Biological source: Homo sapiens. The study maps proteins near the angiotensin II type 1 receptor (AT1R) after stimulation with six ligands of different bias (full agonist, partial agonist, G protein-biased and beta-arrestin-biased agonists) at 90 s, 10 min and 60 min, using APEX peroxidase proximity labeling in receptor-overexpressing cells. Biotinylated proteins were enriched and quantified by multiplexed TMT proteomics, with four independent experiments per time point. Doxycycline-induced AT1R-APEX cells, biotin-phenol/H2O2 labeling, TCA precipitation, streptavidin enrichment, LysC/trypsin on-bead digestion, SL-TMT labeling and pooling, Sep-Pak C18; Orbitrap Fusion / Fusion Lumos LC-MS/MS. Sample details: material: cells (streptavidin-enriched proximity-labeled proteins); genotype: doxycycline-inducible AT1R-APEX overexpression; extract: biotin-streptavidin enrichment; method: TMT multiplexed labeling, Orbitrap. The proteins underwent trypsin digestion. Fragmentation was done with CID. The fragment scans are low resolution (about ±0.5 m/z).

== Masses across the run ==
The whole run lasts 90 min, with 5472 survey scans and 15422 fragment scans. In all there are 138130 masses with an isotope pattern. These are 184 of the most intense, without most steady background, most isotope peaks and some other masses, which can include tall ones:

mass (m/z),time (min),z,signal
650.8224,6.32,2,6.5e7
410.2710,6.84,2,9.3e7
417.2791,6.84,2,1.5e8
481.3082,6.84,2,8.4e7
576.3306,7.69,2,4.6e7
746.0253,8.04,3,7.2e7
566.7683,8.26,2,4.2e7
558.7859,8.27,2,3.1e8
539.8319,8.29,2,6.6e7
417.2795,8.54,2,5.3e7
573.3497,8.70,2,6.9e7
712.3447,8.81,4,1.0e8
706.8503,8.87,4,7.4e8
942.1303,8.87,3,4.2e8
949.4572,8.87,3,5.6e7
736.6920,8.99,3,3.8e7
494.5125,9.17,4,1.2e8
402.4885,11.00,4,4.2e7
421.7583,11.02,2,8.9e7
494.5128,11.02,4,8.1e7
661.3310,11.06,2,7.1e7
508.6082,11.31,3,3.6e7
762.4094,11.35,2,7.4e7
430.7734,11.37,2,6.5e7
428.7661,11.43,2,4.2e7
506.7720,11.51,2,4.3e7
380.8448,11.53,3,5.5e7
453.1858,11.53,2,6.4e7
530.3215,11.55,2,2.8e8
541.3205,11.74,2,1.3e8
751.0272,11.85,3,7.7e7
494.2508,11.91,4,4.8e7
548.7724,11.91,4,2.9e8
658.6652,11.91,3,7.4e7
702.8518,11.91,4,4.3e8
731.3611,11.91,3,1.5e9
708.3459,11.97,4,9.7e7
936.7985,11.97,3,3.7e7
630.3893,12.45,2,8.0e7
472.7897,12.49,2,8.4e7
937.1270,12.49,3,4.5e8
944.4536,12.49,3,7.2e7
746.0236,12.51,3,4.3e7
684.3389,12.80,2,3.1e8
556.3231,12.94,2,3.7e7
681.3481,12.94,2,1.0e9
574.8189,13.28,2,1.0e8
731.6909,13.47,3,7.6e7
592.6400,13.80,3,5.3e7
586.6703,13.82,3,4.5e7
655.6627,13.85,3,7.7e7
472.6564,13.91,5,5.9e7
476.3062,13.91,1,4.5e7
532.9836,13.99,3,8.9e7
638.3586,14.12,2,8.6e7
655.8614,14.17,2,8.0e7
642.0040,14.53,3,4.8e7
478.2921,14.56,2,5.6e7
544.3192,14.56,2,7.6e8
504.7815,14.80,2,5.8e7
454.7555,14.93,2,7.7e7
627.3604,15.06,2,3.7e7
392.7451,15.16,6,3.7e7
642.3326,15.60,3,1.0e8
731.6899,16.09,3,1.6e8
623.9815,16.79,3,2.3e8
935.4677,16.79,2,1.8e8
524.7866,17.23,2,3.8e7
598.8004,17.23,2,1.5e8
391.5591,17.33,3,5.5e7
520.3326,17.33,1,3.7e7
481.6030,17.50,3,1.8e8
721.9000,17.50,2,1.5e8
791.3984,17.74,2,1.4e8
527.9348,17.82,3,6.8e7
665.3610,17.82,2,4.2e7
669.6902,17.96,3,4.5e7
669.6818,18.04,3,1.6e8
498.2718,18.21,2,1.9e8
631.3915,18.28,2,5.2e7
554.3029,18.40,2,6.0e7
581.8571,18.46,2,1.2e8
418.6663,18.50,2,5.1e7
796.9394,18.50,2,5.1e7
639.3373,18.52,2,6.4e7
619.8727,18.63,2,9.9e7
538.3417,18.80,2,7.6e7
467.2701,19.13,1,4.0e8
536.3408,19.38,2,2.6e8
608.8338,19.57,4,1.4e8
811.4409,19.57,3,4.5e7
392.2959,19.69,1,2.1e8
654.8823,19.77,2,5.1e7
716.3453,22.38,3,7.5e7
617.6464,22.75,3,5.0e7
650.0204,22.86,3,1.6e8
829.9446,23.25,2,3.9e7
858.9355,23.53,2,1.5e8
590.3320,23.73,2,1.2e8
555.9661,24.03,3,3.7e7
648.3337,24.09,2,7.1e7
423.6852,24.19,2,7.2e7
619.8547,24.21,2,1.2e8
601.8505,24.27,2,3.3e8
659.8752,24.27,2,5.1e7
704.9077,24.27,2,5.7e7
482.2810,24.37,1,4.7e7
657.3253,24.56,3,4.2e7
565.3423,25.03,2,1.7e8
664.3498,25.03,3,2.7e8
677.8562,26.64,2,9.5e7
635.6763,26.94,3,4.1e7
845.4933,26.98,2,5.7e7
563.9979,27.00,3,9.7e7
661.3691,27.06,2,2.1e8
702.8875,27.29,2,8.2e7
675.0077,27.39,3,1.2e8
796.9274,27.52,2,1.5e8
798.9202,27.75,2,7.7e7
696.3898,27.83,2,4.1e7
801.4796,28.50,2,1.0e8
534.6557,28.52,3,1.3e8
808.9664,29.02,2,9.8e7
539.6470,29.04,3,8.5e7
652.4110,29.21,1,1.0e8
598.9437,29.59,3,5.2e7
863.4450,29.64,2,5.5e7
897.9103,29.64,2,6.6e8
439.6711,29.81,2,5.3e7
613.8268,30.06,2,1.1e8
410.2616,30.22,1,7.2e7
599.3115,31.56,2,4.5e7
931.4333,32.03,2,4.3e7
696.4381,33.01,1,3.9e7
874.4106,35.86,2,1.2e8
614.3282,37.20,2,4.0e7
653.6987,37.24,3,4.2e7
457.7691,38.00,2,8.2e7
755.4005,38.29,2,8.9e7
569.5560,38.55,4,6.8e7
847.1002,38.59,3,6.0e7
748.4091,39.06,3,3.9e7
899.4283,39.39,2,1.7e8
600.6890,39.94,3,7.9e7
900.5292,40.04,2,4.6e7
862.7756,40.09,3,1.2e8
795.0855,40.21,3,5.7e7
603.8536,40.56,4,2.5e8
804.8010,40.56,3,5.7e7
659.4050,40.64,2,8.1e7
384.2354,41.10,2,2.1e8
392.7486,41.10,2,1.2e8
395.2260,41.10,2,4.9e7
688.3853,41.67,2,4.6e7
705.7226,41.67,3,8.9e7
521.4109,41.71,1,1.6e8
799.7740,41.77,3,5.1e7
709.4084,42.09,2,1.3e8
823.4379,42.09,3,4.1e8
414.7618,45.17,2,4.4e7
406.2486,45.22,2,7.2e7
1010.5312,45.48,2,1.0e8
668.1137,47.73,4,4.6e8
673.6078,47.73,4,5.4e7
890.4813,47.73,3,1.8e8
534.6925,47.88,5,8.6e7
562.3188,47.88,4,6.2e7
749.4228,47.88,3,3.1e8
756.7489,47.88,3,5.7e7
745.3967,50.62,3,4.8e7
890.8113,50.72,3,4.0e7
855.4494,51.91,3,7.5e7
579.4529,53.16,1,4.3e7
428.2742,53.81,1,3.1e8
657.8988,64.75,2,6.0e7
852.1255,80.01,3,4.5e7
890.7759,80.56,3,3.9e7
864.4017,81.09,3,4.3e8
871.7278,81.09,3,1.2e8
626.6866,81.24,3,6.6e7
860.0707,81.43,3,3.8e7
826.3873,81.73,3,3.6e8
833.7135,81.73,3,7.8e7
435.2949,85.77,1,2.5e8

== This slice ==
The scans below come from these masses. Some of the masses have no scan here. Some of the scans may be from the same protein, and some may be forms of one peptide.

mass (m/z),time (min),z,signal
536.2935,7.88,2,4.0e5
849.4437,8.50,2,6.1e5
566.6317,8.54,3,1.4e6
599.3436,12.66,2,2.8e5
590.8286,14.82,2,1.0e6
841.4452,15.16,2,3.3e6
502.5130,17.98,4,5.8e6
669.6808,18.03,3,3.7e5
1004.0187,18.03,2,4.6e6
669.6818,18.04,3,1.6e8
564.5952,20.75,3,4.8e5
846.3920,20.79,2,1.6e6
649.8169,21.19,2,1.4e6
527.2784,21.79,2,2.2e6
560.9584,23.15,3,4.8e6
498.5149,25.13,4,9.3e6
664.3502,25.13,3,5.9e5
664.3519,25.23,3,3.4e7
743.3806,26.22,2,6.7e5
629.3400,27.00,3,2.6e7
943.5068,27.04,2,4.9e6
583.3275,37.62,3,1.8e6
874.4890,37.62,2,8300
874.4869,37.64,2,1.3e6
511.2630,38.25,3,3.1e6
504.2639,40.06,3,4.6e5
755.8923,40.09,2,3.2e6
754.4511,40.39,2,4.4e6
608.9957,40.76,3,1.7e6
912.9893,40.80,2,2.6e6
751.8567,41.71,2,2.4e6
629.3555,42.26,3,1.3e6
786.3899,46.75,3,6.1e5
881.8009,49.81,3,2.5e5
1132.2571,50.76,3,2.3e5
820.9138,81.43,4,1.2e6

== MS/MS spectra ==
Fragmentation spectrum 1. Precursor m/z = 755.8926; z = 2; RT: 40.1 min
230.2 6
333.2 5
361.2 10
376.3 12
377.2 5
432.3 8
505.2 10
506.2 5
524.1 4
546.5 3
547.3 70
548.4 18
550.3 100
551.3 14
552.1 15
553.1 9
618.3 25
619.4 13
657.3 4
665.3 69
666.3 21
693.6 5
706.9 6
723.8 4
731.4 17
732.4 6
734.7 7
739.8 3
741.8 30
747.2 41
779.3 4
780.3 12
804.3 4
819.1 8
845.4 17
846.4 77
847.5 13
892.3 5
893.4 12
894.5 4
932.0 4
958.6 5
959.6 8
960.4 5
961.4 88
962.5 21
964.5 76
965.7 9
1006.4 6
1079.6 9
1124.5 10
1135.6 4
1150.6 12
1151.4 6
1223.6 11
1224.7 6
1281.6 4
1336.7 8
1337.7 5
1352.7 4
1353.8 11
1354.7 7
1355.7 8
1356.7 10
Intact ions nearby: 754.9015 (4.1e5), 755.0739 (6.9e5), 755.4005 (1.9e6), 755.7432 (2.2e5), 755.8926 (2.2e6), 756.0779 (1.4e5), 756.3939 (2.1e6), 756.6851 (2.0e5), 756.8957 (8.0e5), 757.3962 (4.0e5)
Match: (+229.16)-MADALDN(+0.98)YVIR
ID confidence: high
Protein: Propionyl-CoA carboxylase alpha chain, mitochondrial (PCCA, P05165)
Annotation: 361.2 b1 | 432.3 b2 | 547.3 b3 | 548.4 b3 13C | 550.3 y4 | 551.3 y4 13C | 618.3 b4 | 619.4 b4 13C | 665.3 y5 | 666.3 y5 13C | 731.4 b5 | 732.4 b5 13C | 747.2 precursor-H2O 2+ | 780.3 y6 | 846.4 b6 | 847.5 b6 13C | 893.4 y7 | 894.5 y7 13C | 961.4 b7 | 962.5 b7 13C | 964.5 y8 | 965.7 y8 13C | 1079.6 y9 | 1124.5 b8 | 1150.6 y10 | 1151.4 y10 13C | 1223.6 b9 | 1224.7 b9 13C | 1336.7 b10 | 1337.7 b10 13C

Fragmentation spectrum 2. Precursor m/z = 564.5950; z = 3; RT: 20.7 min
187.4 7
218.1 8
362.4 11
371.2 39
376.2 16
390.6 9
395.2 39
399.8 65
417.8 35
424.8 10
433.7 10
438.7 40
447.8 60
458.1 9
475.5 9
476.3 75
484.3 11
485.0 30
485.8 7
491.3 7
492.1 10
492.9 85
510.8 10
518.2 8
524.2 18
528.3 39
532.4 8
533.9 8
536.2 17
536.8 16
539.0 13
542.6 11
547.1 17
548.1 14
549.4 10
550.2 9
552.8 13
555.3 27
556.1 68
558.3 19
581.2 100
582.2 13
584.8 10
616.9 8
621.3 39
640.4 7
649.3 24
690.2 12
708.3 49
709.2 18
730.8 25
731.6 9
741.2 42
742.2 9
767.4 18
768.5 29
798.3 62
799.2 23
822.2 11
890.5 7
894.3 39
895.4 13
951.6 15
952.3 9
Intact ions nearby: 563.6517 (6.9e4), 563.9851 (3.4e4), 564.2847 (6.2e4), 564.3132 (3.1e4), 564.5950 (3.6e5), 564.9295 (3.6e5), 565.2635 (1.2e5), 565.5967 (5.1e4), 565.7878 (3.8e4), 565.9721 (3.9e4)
Match: (+229.16)-EVYSWGC(+57.02)GEYGR
ID confidence: high
Protein: Serine/threonine-protein kinase Nek9 (NEK9, Q8TD19)
Annotation: 371.2 y6 2+ | 395.2 y3 | 399.8 y7 2+ | 476.3 b6 2+ | 492.9 y8 2+ | 524.2 y4 | 536.2 y9 2+ | 556.1 b7 2+ | 581.2 y5 | 582.2 y5 13C | 584.8 b8 2+ | 621.3 b3 | 640.4 b9-H2O 2+ | 649.3 b9 2+ | 708.3 b4 | 709.2 b4 13C | 730.8 b10 2+ | 741.2 y6 | 742.2 y6 13C | 798.3 y7 | 799.2 y7 13C | 894.3 b5 | 895.4 b5 13C | 951.6 b6

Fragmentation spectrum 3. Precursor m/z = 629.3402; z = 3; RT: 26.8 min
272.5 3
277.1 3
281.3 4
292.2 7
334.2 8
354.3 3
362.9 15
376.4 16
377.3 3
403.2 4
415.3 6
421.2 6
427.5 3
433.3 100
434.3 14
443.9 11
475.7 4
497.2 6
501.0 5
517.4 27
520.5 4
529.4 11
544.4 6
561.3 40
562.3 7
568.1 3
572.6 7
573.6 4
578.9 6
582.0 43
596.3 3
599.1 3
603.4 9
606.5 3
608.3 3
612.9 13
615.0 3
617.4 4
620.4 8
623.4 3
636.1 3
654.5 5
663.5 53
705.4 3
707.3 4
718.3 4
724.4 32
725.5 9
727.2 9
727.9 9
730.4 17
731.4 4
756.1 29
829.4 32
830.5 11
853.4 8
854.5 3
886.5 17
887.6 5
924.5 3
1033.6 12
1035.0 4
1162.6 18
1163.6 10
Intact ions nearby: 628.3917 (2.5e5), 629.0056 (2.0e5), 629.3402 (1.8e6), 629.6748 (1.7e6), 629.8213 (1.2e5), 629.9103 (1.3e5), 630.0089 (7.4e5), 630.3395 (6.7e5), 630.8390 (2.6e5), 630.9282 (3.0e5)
Match: (+229.16)-VDQSAVGFEYQGK(+229.16)
ID confidence: high
Protein: Src substrate cortactin (CTTN, Q14247)
Annotation: 281.3 y3 2+ | 362.9 y4 2+ | 376.4 y1 | 377.3 y1 13C | 433.3 y2 | 434.3 y2 13C | 443.9 b7 2+ | 517.4 b8 2+ | 529.4 y7 2+ | 561.3 y3 | 562.3 y3 13C | 578.9 y8 2+ | 582.0 b9 2+ | 663.5 b10 2+ | 718.3 b11-H2O 2+ | 724.4 y4 | 725.5 y4 13C | 727.2 b11 2+ | 730.4 b5 | 731.4 b5 13C | 756.1 b12 2+ | 829.4 b6 | 830.5 b6 13C | 853.4 y5 | 854.5 y5 13C | 886.5 b7 | 887.6 b7 13C | 1033.6 b8 | 1162.6 b9 | 1163.6 b9 13C

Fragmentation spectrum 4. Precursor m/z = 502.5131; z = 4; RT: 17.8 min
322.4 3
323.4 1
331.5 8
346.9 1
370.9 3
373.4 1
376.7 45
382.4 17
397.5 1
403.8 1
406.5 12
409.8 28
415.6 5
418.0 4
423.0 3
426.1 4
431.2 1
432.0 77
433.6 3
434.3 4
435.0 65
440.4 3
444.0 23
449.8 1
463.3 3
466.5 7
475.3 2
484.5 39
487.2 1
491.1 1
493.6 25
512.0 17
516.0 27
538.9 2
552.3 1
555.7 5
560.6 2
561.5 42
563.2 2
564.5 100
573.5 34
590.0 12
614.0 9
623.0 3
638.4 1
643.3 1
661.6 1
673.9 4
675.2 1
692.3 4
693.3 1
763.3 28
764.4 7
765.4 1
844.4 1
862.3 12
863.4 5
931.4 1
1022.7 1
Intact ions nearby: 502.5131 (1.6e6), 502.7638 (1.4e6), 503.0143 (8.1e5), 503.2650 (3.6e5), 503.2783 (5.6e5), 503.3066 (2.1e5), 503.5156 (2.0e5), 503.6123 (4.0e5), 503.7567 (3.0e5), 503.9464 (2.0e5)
Match: (+229.16)-M(+15.99)ADEAVC(+57.02)VGPAPTSK(+229.16)
ID confidence: high
Protein: Propionyl-CoA carboxylase alpha chain, mitochondrial (PCCA, P05165)
Annotation: 382.4 b5 2+ | 444.0 y7 2+ | 463.3 y2 | 493.6 y8 2+ | 512.0 b7 2+ | 561.5 b8 2+ | 564.5 y3 | 573.5 y9 2+ | 590.0 b9 2+ | 614.0 y10-H2O 2+ | 623.0 y10 2+ | 673.9 b11 2+ | 692.3 b4 | 693.3 b4 13C | 763.3 b5 | 764.4 b5 13C | 862.3 b6 | 863.4 b6 13C

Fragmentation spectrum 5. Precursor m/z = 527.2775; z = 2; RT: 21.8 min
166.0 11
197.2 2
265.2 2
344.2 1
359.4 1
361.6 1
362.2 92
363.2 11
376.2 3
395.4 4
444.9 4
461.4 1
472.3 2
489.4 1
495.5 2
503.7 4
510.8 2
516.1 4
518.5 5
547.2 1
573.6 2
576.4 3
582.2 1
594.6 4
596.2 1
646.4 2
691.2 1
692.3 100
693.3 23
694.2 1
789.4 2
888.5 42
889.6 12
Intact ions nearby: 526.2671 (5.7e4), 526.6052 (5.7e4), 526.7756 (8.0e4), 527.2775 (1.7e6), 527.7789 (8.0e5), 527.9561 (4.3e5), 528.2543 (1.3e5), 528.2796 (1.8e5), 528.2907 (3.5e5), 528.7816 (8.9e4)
Match: (+229.16)-EIGYPVM(+15.99)
ID confidence: high
Protein: Propionyl-CoA carboxylase alpha chain, mitochondrial (PCCA, P05165)
Annotation: 166.0 y1 | 362.2 y3 | 363.2 y3 13C | 692.3 b4 | 693.3 b4 13C | 789.4 b5 | 888.5 b6 | 889.6 b6 13C

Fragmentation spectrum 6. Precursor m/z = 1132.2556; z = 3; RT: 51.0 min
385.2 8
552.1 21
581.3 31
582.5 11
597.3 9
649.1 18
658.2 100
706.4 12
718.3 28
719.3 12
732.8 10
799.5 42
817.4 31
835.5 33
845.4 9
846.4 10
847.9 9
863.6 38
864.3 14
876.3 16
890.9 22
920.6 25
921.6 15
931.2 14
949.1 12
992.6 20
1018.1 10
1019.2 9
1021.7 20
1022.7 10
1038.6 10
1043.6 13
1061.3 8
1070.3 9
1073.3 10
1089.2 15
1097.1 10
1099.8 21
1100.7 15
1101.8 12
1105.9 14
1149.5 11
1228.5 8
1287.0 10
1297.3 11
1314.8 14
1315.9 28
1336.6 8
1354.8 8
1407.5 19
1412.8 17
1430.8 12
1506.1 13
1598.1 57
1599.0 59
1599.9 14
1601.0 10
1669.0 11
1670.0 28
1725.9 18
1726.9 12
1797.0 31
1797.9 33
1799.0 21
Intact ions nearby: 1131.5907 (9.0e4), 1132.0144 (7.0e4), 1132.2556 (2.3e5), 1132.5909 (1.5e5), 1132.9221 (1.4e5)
Match: (+229.16)-SSSSQTLTQFDSNIAPADPDTAIVHPVPIR picked at isotope +1
ID confidence: very low
Runners-up: (+229.16)-SSSSQTLTQFDSN(+0.98)IAPADPDTAIVHPVPIR [very low]
The 1 Da shift has two readings: isotope or deamidation.
Protein: RalBP1-associated Eps domain-containing protein 1 (REPS1, Q96D71), if the peptide is right
Annotation for the leading candidate: 385.2 y3 | 552.1 y10 2+ | 581.3 y5 | 658.2 y12 2+ | 706.4 b5 | 718.3 y6 | 719.3 y6 13C | 799.5 y15 2+ or y7-H2O | 817.4 y7 | 863.6 y24 3+ or b14 2+ | 920.6 b7 | 921.6 b7 13C | 1021.7 b8 | 1022.7 b8 13C | 1089.2 b19 2+ | 1149.5 b9 | 1314.8 y12 | 1407.5 b25 2+ | 1412.8 y13-NH3 | 1598.1 y15 | 1599.0 y15 13C | 1669.0 y16 | 1725.9 b14 | 1726.9 b14 13C | 1797.0 b15 | 1797.9 b15 13C

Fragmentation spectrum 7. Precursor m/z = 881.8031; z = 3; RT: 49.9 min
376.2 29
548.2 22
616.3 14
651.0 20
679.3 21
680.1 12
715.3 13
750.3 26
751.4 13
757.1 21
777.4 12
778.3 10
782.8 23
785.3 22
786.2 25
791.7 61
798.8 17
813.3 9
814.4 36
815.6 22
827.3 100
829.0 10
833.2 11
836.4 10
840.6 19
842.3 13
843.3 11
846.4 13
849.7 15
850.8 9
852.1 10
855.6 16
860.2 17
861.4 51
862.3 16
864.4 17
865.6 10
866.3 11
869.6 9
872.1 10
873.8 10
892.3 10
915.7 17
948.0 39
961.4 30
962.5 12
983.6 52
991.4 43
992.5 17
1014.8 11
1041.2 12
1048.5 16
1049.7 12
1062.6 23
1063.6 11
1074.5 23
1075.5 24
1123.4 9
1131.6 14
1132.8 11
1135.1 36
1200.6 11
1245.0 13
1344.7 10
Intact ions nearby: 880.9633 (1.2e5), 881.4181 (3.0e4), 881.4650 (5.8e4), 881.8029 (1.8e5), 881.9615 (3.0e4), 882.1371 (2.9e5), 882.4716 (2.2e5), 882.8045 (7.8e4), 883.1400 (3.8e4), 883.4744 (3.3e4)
Match: (+229.16)-AAEDVVFIGPDTHAIQAMGDK(+229.16)
ID confidence: high
Protein: Propionyl-CoA carboxylase alpha chain, mitochondrial (PCCA, P05165)
Annotation: 376.2 y1 | 548.2 y3 | 616.3 b4 | 651.0 y10 2+ | 679.3 y4 | 680.1 y4 13C | 715.3 b5 or y18 3+ | 750.3 y5 | 751.4 y5 13C | 757.1 y12 2+ | 785.3 y13 2+ | 791.7 b13 2+ | 814.4 b6 | 827.3 b14 2+ | 861.4 y6-NH3 | 862.3 y6-NH3 13C | 915.7 y15 2+ | 961.4 b7 | 962.5 b7 13C | 991.4 y7 | 992.5 y7 13C | 1014.8 y17 2+ | 1048.5 b18 2+ | 1062.6 y8 | 1063.6 y8 13C | 1074.5 b8 | 1131.6 b9 | 1132.8 b9 13C

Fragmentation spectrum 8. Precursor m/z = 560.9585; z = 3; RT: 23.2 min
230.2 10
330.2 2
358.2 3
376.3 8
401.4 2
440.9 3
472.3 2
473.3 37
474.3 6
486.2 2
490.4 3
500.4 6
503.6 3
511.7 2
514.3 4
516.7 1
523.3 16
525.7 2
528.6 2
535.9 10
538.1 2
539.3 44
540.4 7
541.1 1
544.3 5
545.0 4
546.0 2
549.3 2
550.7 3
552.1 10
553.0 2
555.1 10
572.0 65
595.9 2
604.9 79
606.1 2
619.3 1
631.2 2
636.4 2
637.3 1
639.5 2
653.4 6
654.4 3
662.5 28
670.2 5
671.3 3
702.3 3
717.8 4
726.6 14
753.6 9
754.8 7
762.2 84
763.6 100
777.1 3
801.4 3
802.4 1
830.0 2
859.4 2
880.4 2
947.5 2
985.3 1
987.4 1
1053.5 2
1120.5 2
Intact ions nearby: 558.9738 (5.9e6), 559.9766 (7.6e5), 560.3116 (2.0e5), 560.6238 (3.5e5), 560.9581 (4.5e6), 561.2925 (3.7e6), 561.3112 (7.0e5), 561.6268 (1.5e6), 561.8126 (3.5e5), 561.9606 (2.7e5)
Match: no confident match

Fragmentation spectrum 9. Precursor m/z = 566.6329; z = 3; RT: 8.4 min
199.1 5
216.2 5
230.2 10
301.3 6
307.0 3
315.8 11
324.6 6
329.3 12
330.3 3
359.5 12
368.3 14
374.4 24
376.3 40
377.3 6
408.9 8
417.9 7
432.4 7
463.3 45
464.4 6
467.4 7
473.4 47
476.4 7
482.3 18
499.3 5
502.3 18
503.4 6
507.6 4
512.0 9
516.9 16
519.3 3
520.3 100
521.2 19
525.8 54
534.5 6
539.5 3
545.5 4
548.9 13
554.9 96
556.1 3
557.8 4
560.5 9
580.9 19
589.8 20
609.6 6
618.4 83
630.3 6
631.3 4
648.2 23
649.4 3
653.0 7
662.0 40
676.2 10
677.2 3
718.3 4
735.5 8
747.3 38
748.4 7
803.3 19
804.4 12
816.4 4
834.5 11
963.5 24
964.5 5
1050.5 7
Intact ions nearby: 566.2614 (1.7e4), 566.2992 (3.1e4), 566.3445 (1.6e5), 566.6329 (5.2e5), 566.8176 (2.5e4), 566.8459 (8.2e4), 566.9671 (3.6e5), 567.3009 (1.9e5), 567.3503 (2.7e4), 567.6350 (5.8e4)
Match: (+229.16)-M(+15.99)GELASESQGSK(+229.16)
ID confidence: high
Protein: BAR/IMD domain-containing adapter protein 2 (BAIAP2, Q9UQB8)
Annotation: 324.6 y4 2+ | 368.3 y5 2+ | 374.4 b5 2+ | 376.3 y1 | 417.9 b6 2+ | 463.3 y2 | 464.4 y2 13C | 473.4 b7-H2O 2+ | 476.4 y7 2+ | 482.3 b7 2+ | 502.3 y3-H2O | 503.4 y3-H2O 13C | 512.0 y8 2+ | 516.9 b8-H2O 2+ | 520.3 y3 | 521.2 y3 13C | 525.8 b8 2+ | 580.9 b9-H2O 2+ | 589.8 b9 2+ | 618.4 b10 2+ | 630.3 y4-H2O | 662.0 b11 2+ | 676.2 b4 | 677.2 b4 13C | 718.3 y5-NH3 | 735.5 y5 | 747.3 b5 | 748.4 b5 13C | 816.4 b6-H2O | 834.5 b6 | 963.5 b7 | 964.5 b7 13C | 1050.5 b8

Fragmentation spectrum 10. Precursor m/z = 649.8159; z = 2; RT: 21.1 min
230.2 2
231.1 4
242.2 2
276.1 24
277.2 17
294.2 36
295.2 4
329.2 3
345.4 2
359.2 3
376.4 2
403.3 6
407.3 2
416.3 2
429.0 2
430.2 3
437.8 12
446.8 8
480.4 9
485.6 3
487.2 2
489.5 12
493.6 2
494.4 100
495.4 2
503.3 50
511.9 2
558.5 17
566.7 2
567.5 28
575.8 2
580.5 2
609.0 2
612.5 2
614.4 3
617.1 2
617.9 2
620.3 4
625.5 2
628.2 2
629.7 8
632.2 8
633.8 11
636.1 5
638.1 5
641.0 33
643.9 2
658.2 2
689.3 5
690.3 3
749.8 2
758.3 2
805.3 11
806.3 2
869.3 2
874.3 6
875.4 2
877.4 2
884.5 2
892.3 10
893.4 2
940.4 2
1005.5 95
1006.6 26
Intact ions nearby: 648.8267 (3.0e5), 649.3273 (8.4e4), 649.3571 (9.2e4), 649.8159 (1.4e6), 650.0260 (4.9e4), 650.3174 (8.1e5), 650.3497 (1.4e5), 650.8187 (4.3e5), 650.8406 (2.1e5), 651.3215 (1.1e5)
Match: (+229.16)-EAGGNM(+15.99)SIQF
ID confidence: high
Protein: Propionyl-CoA carboxylase alpha chain, mitochondrial (PCCA, P05165)
Annotation: 276.1 y2-H2O | 294.2 y2 | 359.2 b1 | 430.2 b2 | 494.4 y4 | 495.4 y4 13C | 641.0 precursor-H2O 2+ | 805.3 b6 | 806.3 b6 13C | 869.3 y8 | 874.3 b7-H2O | 892.3 b7 | 893.4 b7 13C | 940.4 y9 | 1005.5 b8 | 1006.6 b8 13C

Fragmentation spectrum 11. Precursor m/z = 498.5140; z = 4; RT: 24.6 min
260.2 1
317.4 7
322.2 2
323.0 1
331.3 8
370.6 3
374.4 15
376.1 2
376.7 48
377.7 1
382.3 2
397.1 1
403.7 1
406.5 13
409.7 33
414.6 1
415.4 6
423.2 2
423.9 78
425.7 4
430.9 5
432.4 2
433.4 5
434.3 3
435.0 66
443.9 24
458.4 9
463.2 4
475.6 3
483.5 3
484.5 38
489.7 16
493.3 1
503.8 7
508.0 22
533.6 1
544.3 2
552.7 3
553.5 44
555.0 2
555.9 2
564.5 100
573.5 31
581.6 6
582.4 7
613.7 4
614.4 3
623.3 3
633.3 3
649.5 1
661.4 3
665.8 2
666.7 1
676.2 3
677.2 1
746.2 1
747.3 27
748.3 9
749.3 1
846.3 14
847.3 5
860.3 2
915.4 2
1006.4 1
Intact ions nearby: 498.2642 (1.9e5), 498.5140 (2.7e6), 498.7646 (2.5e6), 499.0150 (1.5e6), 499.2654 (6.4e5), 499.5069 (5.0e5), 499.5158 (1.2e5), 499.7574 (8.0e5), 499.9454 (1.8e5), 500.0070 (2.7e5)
Compared with scan 4, the neutral mass is about 16.00 Da lighter. Recurring here: scan 4's y2, y3, y7 2+ and y9 2+. Moved by the same mass, divided by the ion's charge: that scan's b4 to 676.2, b5 to 747.3, b5 2+ to 374.4, b6 to 846.3, b7 2+ to 503.8.
Match: (+229.16)-MADEAVC(+57.02)VGPAPTSK(+229.16)
ID confidence: high
Protein: Propionyl-CoA carboxylase alpha chain, mitochondrial (PCCA, P05165)
Annotation: 331.3 y4 2+ | 374.4 b5 2+ | 423.9 b6 2+ | 432.4 b2 | 435.0 y7-H2O 2+ | 443.9 y7 2+ | 463.2 y2 | 484.5 y8-H2O 2+ | 503.8 b7 2+ | 553.5 b8 2+ | 564.5 y3 | 573.5 y9 2+ | 661.4 y4 | 676.2 b4 | 677.2 b4 13C | 747.3 b5 | 748.3 b5 13C | 846.3 b6 | 847.3 b6 13C

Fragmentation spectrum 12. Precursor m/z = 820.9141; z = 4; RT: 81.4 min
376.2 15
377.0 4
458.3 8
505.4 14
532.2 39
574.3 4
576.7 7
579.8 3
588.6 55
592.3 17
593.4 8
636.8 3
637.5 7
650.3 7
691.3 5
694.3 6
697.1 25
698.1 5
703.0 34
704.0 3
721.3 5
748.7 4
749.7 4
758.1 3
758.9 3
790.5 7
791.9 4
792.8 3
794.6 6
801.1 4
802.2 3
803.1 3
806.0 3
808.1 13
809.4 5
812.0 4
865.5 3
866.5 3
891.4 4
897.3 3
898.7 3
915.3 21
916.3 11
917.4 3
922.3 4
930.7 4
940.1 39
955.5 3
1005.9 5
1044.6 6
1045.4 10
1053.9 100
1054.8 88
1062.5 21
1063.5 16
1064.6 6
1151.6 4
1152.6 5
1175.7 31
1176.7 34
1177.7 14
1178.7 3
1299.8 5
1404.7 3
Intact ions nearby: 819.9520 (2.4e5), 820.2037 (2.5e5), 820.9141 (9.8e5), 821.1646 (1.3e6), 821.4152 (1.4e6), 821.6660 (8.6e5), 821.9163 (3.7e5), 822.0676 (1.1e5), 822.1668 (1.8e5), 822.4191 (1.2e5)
Match: (+229.16)-ELENAEFIPMPDSPSPLSAAFSESEK(+229.16)
ID confidence: fairly high
Protein: Serine/threonine-protein kinase Nek9 (NEK9, Q8TD19)
Annotation: 376.2 y1 | 458.3 b6 2+ | 505.4 y2 | 574.3 y3-H2O | 588.6 b8 2+ | 592.3 y3 | 593.4 y3 13C | 721.3 y4 | 808.1 y5 or b12 2+ | 915.3 b6 | 916.3 b6 13C | 955.5 y6 | 1045.4 b7-NH3 or y18-NH3 2+ | 1053.9 y18 2+ | 1062.5 b7 | 1063.5 b7 13C | 1175.7 b8

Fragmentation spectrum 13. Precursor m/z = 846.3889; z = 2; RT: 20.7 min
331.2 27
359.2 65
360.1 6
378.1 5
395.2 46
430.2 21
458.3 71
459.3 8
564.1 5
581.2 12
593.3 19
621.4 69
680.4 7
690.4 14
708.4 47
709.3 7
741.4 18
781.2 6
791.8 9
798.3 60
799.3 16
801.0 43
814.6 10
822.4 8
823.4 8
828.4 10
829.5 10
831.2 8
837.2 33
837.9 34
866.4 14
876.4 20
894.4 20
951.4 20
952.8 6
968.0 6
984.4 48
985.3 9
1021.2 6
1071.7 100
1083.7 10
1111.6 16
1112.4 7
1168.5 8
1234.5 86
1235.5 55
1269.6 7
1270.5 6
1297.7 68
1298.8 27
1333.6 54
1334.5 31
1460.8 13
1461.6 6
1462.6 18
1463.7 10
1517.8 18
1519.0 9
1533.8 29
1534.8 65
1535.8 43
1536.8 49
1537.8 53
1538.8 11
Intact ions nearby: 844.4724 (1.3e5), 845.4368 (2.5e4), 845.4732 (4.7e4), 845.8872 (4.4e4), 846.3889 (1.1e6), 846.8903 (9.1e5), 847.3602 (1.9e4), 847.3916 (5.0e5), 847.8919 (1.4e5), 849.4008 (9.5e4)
Same neutral mass as scan 2, at another charge and at about the same time. The peaks in common include scan 2's b3, b4, b5, b6, y3, y5, y6 and y7.
Match: (+229.16)-EVYSWGC(+57.02)GEYGR
ID confidence: high
Protein: Serine/threonine-protein kinase Nek9 (NEK9, Q8TD19)
Annotation: 331.2 a1 | 359.2 b1 | 360.1 b1 13C | 378.1 y3-NH3 | 395.2 y3 | 430.2 a2 | 458.3 b2 | 459.3 b2 13C | 581.2 y5 | 593.3 a3 | 621.4 b3 | 680.4 a4 | 690.4 b4-H2O | 708.4 b4 | 709.3 b4 13C | 741.4 y6 | 781.2 y7-NH3 | 798.3 y7 | 799.3 y7 13C | 837.2 precursor-H2O 2+ | 866.4 a5 | 876.4 b5-H2O | 894.4 b5 | 951.4 b6 | 984.4 y8 | 985.3 y8 13C | 1111.6 b7 | 1112.4 b7 13C | 1168.5 b8 | 1234.5 y10 | 1235.5 y10 13C | 1269.6 a9 | 1297.7 b9 | 1298.8 b9 13C | 1333.6 y11 | 1334.5 y11 13C | 1460.8 b10 | 1461.6 b10 13C | 1517.8 b11 | 1519.0 b11 13C

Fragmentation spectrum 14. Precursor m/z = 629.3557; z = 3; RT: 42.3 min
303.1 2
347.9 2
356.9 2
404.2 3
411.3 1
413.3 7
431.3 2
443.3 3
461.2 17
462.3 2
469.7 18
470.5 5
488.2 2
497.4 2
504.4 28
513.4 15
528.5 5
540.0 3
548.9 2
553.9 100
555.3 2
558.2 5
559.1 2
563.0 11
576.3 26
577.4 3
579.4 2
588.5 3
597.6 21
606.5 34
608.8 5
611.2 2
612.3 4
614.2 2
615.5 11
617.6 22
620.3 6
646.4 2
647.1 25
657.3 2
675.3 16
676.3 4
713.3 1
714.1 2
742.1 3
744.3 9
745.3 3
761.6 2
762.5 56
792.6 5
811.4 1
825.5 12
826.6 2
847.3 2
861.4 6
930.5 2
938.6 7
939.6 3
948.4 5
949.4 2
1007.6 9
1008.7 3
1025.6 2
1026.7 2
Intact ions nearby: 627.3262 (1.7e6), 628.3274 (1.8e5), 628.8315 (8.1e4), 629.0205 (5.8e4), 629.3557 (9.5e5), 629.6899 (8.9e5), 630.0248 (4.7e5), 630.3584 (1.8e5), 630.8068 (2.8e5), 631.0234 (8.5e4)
Match: (+229.16)-NLASPLLSVSVDGTQR
ID confidence: high
Protein: Propionyl-CoA carboxylase alpha chain, mitochondrial (PCCA, P05165)
Annotation: 404.2 y3 | 461.2 y4 | 462.3 y4 13C | 504.4 b8-H2O 2+ | 513.4 b8 2+ | 553.9 b9-H2O 2+ | 563.0 b9 2+ | 576.3 y5 | 577.4 y5 13C | 597.6 b10-H2O 2+ | 606.5 b10 2+ | 615.5 b4 | 647.1 b11-H2O 2+ | 657.3 y6-H2O | 675.3 y6 | 676.3 y6 13C | 744.3 y7-H2O | 762.5 y7 | 792.6 b14 2+ | 825.5 b6 | 826.6 b6 13C | 861.4 y8 | 930.5 y9-H2O | 938.6 b7 | 939.6 b7 13C | 948.4 y9 | 949.4 y9 13C | 1007.6 b8-H2O | 1008.7 b8-H2O 13C | 1025.6 b8 | 1026.7 b8 13C

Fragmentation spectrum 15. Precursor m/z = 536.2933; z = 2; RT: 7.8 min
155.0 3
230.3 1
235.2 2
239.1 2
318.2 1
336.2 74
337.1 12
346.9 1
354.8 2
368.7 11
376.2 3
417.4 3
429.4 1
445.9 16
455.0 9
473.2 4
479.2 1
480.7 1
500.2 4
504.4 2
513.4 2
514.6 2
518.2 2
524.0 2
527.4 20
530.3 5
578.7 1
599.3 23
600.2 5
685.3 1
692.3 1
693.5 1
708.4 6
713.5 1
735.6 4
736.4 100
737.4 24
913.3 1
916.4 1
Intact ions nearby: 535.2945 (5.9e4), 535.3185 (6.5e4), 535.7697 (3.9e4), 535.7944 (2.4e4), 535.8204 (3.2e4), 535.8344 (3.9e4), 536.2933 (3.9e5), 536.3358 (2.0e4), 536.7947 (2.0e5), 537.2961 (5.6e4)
Match: (+229.16)-AQAVHPGY
ID confidence: high
Protein: Propionyl-CoA carboxylase alpha chain, mitochondrial (PCCA, P05165)
Annotation: 239.1 y2 | 336.2 y3 | 368.7 b5 2+ | 417.4 b6 2+ | 445.9 b7 2+ | 473.2 y4 | 500.2 b3 | 527.4 precursor-H2O 2+ | 599.3 b4 | 600.2 b4 13C | 708.4 a5 | 736.4 b5 | 737.4 b5 13C

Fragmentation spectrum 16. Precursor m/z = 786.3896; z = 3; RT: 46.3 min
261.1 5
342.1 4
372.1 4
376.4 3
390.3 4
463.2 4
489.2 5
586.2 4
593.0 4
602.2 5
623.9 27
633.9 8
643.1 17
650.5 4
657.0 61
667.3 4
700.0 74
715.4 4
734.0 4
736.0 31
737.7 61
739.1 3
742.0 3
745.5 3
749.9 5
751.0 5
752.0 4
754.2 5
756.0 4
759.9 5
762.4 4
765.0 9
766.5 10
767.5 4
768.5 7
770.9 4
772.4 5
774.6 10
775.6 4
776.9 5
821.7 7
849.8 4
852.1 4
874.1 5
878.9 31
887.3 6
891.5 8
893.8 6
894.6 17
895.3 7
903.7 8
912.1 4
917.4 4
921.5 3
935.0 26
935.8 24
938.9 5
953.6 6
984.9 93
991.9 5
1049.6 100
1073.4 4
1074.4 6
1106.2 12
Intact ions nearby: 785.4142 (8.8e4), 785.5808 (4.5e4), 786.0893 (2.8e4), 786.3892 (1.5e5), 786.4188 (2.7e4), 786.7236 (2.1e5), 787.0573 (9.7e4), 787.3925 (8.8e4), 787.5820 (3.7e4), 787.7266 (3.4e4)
Match: (+229.16)-SVHC(+57.02)QAGDTVGEGDLLVELE
ID confidence: fairly high
Protein: Propionyl-CoA carboxylase alpha chain, mitochondrial (PCCA, P05165)
Annotation: 261.1 y2 | 390.3 y3 | 489.2 y4 | 602.2 y5 | 633.9 b10-H2O 2+ | 643.1 b10 2+ | 715.4 y6 | 736.0 b12 2+ | 878.9 b15 2+ | 887.3 y8 | 935.0 b16 2+ | 984.9 b17 2+ | 1073.4 y10

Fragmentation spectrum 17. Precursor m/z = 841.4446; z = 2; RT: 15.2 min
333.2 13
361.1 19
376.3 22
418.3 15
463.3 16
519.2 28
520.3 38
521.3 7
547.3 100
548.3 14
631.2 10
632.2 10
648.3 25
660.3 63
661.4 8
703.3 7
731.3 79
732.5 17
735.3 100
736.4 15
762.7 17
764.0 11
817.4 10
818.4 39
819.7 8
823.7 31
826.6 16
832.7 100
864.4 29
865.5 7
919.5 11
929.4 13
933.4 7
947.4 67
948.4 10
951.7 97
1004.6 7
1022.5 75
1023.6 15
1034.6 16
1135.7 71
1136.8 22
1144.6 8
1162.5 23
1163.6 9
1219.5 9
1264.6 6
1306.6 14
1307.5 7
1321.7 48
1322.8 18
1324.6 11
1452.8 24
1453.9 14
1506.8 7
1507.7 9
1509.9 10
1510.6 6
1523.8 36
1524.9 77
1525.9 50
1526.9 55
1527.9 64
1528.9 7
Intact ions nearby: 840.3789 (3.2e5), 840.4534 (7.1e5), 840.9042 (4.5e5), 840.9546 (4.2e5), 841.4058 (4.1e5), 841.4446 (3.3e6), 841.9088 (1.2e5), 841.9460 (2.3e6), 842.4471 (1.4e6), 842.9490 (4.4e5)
Compared with scan 9, the neutral mass is about 16.00 Da lighter. Shared peaks include scan 9's y1, y2, y3 and y5. Moved by the same mass: scan 9's b4 to 660.3, b5 to 731.3, b6 to 818.4, b7 to 947.4, b8 to 1034.6.
Match: (+229.16)-MGELASESQGSK(+229.16)
ID confidence: high
Protein: BAR/IMD domain-containing adapter protein 2 (BAIAP2, Q9UQB8)
Annotation: 333.2 a1 | 361.1 b1 | 376.3 y1 | 418.3 b2 | 463.3 y2 | 519.2 a3 | 520.3 y3 | 521.3 y3 13C | 547.3 b3 | 548.3 b3 13C | 648.3 y4 | 660.3 b4 | 703.3 a5 | 731.3 b5 | 732.5 b5 13C | 735.3 y5 | 736.4 y5 13C | 818.4 b6 | 832.7 precursor-H2O 2+ | 864.4 y6 | 865.5 y6 13C | 929.4 b7-H2O | 933.4 y7-H2O | 947.4 b7 | 948.4 b7 13C | 1004.6 y8-H2O | 1022.5 y8 | 1023.6 y8 13C | 1034.6 b8 | 1135.7 y9 | 1136.8 y9 13C | 1144.6 b9-H2O | 1162.5 b9 | 1163.6 b9 13C | 1219.5 b10 | 1264.6 y10 | 1306.6 b11 | 1307.5 b11 13C | 1321.7 y11 | 1322.8 y11 13C

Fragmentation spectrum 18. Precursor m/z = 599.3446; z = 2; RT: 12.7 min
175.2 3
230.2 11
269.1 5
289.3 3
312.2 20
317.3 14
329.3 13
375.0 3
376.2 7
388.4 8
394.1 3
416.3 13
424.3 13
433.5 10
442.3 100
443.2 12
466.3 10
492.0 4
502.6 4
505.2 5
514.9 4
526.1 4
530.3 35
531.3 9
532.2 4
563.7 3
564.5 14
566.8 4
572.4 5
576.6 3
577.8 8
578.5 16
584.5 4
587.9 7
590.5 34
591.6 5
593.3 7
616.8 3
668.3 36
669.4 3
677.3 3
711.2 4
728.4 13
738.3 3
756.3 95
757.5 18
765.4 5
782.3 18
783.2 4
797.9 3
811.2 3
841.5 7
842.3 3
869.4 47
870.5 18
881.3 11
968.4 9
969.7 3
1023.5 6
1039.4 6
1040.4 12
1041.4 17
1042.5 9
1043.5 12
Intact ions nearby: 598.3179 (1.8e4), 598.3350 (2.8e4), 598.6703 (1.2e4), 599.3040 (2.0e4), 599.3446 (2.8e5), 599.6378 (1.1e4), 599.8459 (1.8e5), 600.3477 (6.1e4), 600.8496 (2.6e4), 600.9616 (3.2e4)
Match: (+229.16)-SVNPEIPGR
ID confidence: high
Protein: SH3 domain-containing protein 19 (SH3D19, Q5HYK7)
Annotation: 175.2 y1 | 312.2 y3-NH3 | 317.3 b1 | 329.3 y3 | 388.4 a2 | 416.3 b2 | 442.3 y4 | 443.2 y4 13C | 530.3 b3 | 531.3 b3 13C | 590.5 precursor-H2O 2+ | 668.3 y6 | 669.4 y6 13C | 728.4 a5 | 738.3 b5-H2O | 756.3 b5 | 757.5 b5 13C | 765.4 y7-NH3 | 782.3 y7 | 783.2 y7 13C | 841.5 a6 | 869.4 b6 | 870.5 b6 13C | 881.3 y8 | 1023.5 b8

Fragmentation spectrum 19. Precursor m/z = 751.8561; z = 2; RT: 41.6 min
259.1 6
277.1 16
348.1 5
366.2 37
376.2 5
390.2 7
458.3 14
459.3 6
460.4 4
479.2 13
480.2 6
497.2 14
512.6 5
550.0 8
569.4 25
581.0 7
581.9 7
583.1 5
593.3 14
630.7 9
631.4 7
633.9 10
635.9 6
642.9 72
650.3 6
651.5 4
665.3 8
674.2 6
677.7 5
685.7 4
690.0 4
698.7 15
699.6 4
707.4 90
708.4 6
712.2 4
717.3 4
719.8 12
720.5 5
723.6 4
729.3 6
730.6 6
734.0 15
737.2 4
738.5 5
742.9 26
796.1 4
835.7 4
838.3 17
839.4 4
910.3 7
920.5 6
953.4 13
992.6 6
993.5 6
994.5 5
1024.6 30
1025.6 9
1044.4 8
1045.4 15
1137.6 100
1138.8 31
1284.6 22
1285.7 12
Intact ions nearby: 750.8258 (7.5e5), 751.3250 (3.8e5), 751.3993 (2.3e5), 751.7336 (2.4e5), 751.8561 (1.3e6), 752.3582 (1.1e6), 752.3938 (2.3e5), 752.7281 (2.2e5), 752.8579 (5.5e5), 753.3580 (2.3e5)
Match: (+229.16)-SYLNMDAIM(+15.99)EA
ID confidence: high
Protein: Propionyl-CoA carboxylase alpha chain, mitochondrial (PCCA, P05165)
Annotation: 348.1 y3-H2O | 366.2 y3 | 479.2 y4 | 593.3 b3 | 665.3 y6 | 707.4 b4 | 708.4 b4 13C | 742.9 precursor-H2O 2+ | 838.3 b5 | 839.4 b5 13C | 910.3 y8 | 953.4 b6 | 1024.6 b7 | 1025.6 b7 13C | 1137.6 b8 | 1138.8 b8 13C | 1284.6 b9 | 1285.7 b9 13C

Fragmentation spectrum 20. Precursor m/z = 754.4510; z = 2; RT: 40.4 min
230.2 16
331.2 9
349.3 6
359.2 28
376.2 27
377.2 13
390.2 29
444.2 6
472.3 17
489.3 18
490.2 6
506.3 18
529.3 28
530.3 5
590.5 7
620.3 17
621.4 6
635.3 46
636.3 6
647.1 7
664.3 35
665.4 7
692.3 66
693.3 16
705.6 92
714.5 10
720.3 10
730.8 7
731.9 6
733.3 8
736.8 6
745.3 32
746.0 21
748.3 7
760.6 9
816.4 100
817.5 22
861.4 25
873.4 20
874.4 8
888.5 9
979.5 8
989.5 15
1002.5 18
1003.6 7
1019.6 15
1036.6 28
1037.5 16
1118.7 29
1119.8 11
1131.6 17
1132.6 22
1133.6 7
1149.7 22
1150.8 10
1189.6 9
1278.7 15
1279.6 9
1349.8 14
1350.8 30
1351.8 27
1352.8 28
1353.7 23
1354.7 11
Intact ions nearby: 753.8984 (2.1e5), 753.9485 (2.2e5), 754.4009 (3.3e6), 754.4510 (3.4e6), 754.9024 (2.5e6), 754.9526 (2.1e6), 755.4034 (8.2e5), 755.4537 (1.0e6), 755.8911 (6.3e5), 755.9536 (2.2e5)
Against scan 5, this peptide measures about 454.35 Da heavier. Recurring here: that scan's b4 and b6. Shifted by that mass: scan 5's y1 to 620.3 (y3 here), y3 to 816.4 (y5 here).
Match: (+229.16)-EIGYPVMIK(+229.16)
ID confidence: high
Protein: Propionyl-CoA carboxylase alpha chain, mitochondrial (PCCA, P05165)
Annotation: 331.2 a1 | 359.2 b1 | 376.2 y1 | 444.2 a2 | 472.3 b2 | 489.3 y2 | 529.3 b3 | 530.3 b3 13C | 620.3 y3 | 621.4 y3 13C | 692.3 b4 | 693.3 b4 13C | 745.3 precursor-H2O 2+ | 816.4 y5 | 817.5 y5 13C | 888.5 b6 | 979.5 y6 | 1019.6 b7 or y7-NH3 | 1036.6 y7 | 1037.5 y7 13C | 1132.6 b8 | 1133.6 b8 13C | 1149.7 y8 | 1150.8 y8 13C

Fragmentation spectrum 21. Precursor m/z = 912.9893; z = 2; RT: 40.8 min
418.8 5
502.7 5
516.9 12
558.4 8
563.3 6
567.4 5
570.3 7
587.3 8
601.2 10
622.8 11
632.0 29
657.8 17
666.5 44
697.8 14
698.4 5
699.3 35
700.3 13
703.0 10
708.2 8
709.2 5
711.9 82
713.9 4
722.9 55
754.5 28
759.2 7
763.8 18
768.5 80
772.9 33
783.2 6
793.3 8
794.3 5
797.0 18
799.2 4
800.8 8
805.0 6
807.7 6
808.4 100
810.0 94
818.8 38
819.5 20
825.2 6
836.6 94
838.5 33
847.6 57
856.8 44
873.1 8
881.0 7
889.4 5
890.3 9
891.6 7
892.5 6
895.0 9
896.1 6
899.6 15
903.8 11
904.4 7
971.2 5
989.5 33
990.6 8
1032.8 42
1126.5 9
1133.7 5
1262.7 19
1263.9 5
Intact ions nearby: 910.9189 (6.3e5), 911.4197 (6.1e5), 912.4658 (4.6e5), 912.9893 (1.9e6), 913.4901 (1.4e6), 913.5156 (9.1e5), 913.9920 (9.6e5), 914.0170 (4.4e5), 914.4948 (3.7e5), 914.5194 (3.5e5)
Match: (+229.16)-LQVEHPVTEC(+57.02)ITGL
ID confidence: high
Protein: Propionyl-CoA carboxylase alpha chain, mitochondrial (PCCA, P05165)
Annotation: 516.9 b7 2+ | 563.3 y5 | 570.3 b3 | 632.0 b9 2+ | 699.3 b4 | 700.3 b4 13C | 711.9 b10 2+ | 768.5 b11 2+ | 793.3 y7 | 794.3 y7 13C | 819.5 b5-NH3 | 836.6 b5 | 847.6 b13 2+ | 903.8 precursor-H2O 2+ | 989.5 y9 | 990.6 y9 13C | 1032.8 b7 | 1126.5 y10 | 1133.7 b8 | 1262.7 b9 | 1263.9 b9 13C

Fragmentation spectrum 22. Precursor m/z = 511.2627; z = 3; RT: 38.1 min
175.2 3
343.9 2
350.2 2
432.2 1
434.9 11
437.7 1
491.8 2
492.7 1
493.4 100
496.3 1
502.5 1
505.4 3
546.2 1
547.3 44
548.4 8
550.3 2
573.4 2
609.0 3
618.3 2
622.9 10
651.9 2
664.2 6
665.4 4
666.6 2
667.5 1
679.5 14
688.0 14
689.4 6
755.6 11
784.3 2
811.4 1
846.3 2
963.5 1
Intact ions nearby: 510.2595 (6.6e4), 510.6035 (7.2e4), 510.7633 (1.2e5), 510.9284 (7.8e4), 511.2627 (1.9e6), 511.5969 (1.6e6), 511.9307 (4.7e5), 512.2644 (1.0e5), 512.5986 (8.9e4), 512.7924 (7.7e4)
Match: (+229.16)-MADALDNYVIR + a sodium ion in place of a proton (+21.982 Da) (site open)
ID confidence: fairly high
Protein: Propionyl-CoA carboxylase alpha chain, mitochondrial (PCCA, P05165)
Annotation: 175.2 y1 | 432.2 b2 | 434.9 b6 2+ | 491.8 b7 2+ | 493.4 y8 2+ | 505.4 precursor-H2O 3+ | 547.3 b3 | 548.4 b3 13C | 622.9 b9 2+ | 664.2 y5 | 679.5 b10 2+

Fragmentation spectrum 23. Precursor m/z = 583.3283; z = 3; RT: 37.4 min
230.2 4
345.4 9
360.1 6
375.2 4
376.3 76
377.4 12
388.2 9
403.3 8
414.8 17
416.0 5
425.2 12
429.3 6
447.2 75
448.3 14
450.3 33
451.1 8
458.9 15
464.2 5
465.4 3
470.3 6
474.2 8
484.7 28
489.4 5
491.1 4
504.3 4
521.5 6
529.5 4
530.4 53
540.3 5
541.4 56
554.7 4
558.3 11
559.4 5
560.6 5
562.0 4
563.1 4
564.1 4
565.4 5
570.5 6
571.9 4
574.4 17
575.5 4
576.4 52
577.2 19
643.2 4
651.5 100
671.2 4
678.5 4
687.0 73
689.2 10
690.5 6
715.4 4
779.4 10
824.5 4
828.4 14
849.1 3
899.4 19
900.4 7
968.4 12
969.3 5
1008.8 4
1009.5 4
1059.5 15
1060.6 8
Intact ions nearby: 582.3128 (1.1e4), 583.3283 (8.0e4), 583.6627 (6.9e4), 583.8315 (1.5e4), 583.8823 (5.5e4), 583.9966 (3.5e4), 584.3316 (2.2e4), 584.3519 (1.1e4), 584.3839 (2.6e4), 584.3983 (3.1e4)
Match: (+229.16)-EEINIAC(+57.02)IEAK(+229.16)
ID confidence: high
Protein: Alpha-catulin (CTNNAL1, Q9UBT7)
Annotation: 345.4 y4 2+ | 376.3 y1 | 377.4 y1 13C | 414.8 b5 2+ | 425.2 y5 2+ | 429.3 y2-H2O | 447.2 y2 | 448.3 y2 13C | 450.3 b6 2+ | 470.3 b2-H2O | 530.4 b7 2+ | 558.3 y3-H2O | 559.4 y3-H2O 13C | 574.4 y8 2+ | 576.4 y3 | 577.2 y3 13C | 651.5 b9 2+ | 687.0 b10 2+ | 689.2 y4 | 715.4 b4 | 828.4 b5 | 899.4 b6 | 900.4 b6 13C | 1059.5 b7 | 1060.6 b7 13C

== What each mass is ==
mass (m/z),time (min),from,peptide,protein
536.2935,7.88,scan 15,(+229.16)-AQAVHPGY,PCCA
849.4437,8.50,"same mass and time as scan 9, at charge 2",(+229.16)-M(+15.99)GELASESQGSK(+229.16),BAIAP2
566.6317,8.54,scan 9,(+229.16)-M(+15.99)GELASESQGSK(+229.16),BAIAP2
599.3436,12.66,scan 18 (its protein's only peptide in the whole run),(+229.16)-SVNPEIPGR,SH3D19 (rests on one peptide)
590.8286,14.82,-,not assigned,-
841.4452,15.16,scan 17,(+229.16)-MGELASESQGSK(+229.16),BAIAP2
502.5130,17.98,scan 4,(+229.16)-M(+15.99)ADEAVC(+57.02)VGPAPTSK(+229.16),PCCA
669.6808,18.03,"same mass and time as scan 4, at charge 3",(+229.16)-M(+15.99)ADEAVC(+57.02)VGPAPTSK(+229.16),PCCA
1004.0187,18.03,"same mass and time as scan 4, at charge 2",(+229.16)-M(+15.99)ADEAVC(+57.02)VGPAPTSK(+229.16),PCCA
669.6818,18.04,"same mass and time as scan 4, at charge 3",(+229.16)-M(+15.99)ADEAVC(+57.02)VGPAPTSK(+229.16),PCCA
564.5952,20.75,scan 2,(+229.16)-EVYSWGC(+57.02)GEYGR,NEK9
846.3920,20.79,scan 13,(+229.16)-EVYSWGC(+57.02)GEYGR,NEK9
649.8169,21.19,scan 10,(+229.16)-EAGGNM(+15.99)SIQF,PCCA
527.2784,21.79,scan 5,(+229.16)-EIGYPVM(+15.99),PCCA
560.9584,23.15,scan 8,not assigned,-
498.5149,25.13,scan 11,(+229.16)-MADEAVC(+57.02)VGPAPTSK(+229.16),PCCA
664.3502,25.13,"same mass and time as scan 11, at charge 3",(+229.16)-MADEAVC(+57.02)VGPAPTSK(+229.16),PCCA
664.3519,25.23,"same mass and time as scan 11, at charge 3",(+229.16)-MADEAVC(+57.02)VGPAPTSK(+229.16),PCCA
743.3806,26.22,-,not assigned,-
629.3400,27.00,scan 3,(+229.16)-VDQSAVGFEYQGK(+229.16),CTTN
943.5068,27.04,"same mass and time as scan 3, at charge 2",(+229.16)-VDQSAVGFEYQGK(+229.16),CTTN
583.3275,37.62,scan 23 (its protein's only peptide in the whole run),(+229.16)-EEINIAC(+57.02)IEAK(+229.16),CTNNAL1 (rests on one peptide)
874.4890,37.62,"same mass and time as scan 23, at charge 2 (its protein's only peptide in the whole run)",(+229.16)-EEINIAC(+57.02)IEAK(+229.16),CTNNAL1 (rests on one peptide)
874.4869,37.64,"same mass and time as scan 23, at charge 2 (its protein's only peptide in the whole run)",(+229.16)-EEINIAC(+57.02)IEAK(+229.16),CTNNAL1 (rests on one peptide)
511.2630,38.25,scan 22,"(+229.16)-MADALDNYVIR and a sodium ion in place of a proton (+21.982 Da), position not fixed by the fragments",PCCA
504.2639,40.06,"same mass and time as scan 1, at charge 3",(+229.16)-MADALDN(+0.98)YVIR,PCCA
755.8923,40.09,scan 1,(+229.16)-MADALDN(+0.98)YVIR,PCCA
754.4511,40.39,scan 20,(+229.16)-EIGYPVMIK(+229.16),PCCA
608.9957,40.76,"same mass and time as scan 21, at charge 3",(+229.16)-LQVEHPVTEC(+57.02)ITGL,PCCA
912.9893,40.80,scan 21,(+229.16)-LQVEHPVTEC(+57.02)ITGL,PCCA
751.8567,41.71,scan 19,(+229.16)-SYLNMDAIM(+15.99)EA,PCCA
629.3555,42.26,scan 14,(+229.16)-NLASPLLSVSVDGTQR,PCCA
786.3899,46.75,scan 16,(+229.16)-SVHC(+57.02)QAGDTVGEGDLLVELE,PCCA
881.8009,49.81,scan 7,(+229.16)-AAEDVVFIGPDTHAIQAMGDK(+229.16),PCCA
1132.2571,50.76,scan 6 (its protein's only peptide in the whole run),(+229.16)-SSSSQTLTQFDSNIAPADPDTAIVHPVPIR picked at isotope +1 (only a guess),"REPS1, if the peptide is right (rests on one peptide)"
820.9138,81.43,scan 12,(+229.16)-ELENAEFIPMPDSPSPLSAAFSESEK(+229.16),NEK9

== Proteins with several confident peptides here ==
- Scans 1, 4, 5, 7, 10, 11, 14, 15, 16, 19, 20, 21 and 22: 11 peptides of Propionyl-CoA carboxylase alpha chain, mitochondrial (PCCA, P05165). These scans cover residues 105-130, 136-143, 157-177, 211-219, 354-367, 466-476, 597-612, 620-629 and 709-728 of its 728 residues.
- Scans 2, 12 and 13: 2 peptides of Serine/threonine-protein kinase Nek9 (NEK9, Q8TD19). These scans cover residues 500-511 and 815-840 of its 979 residues.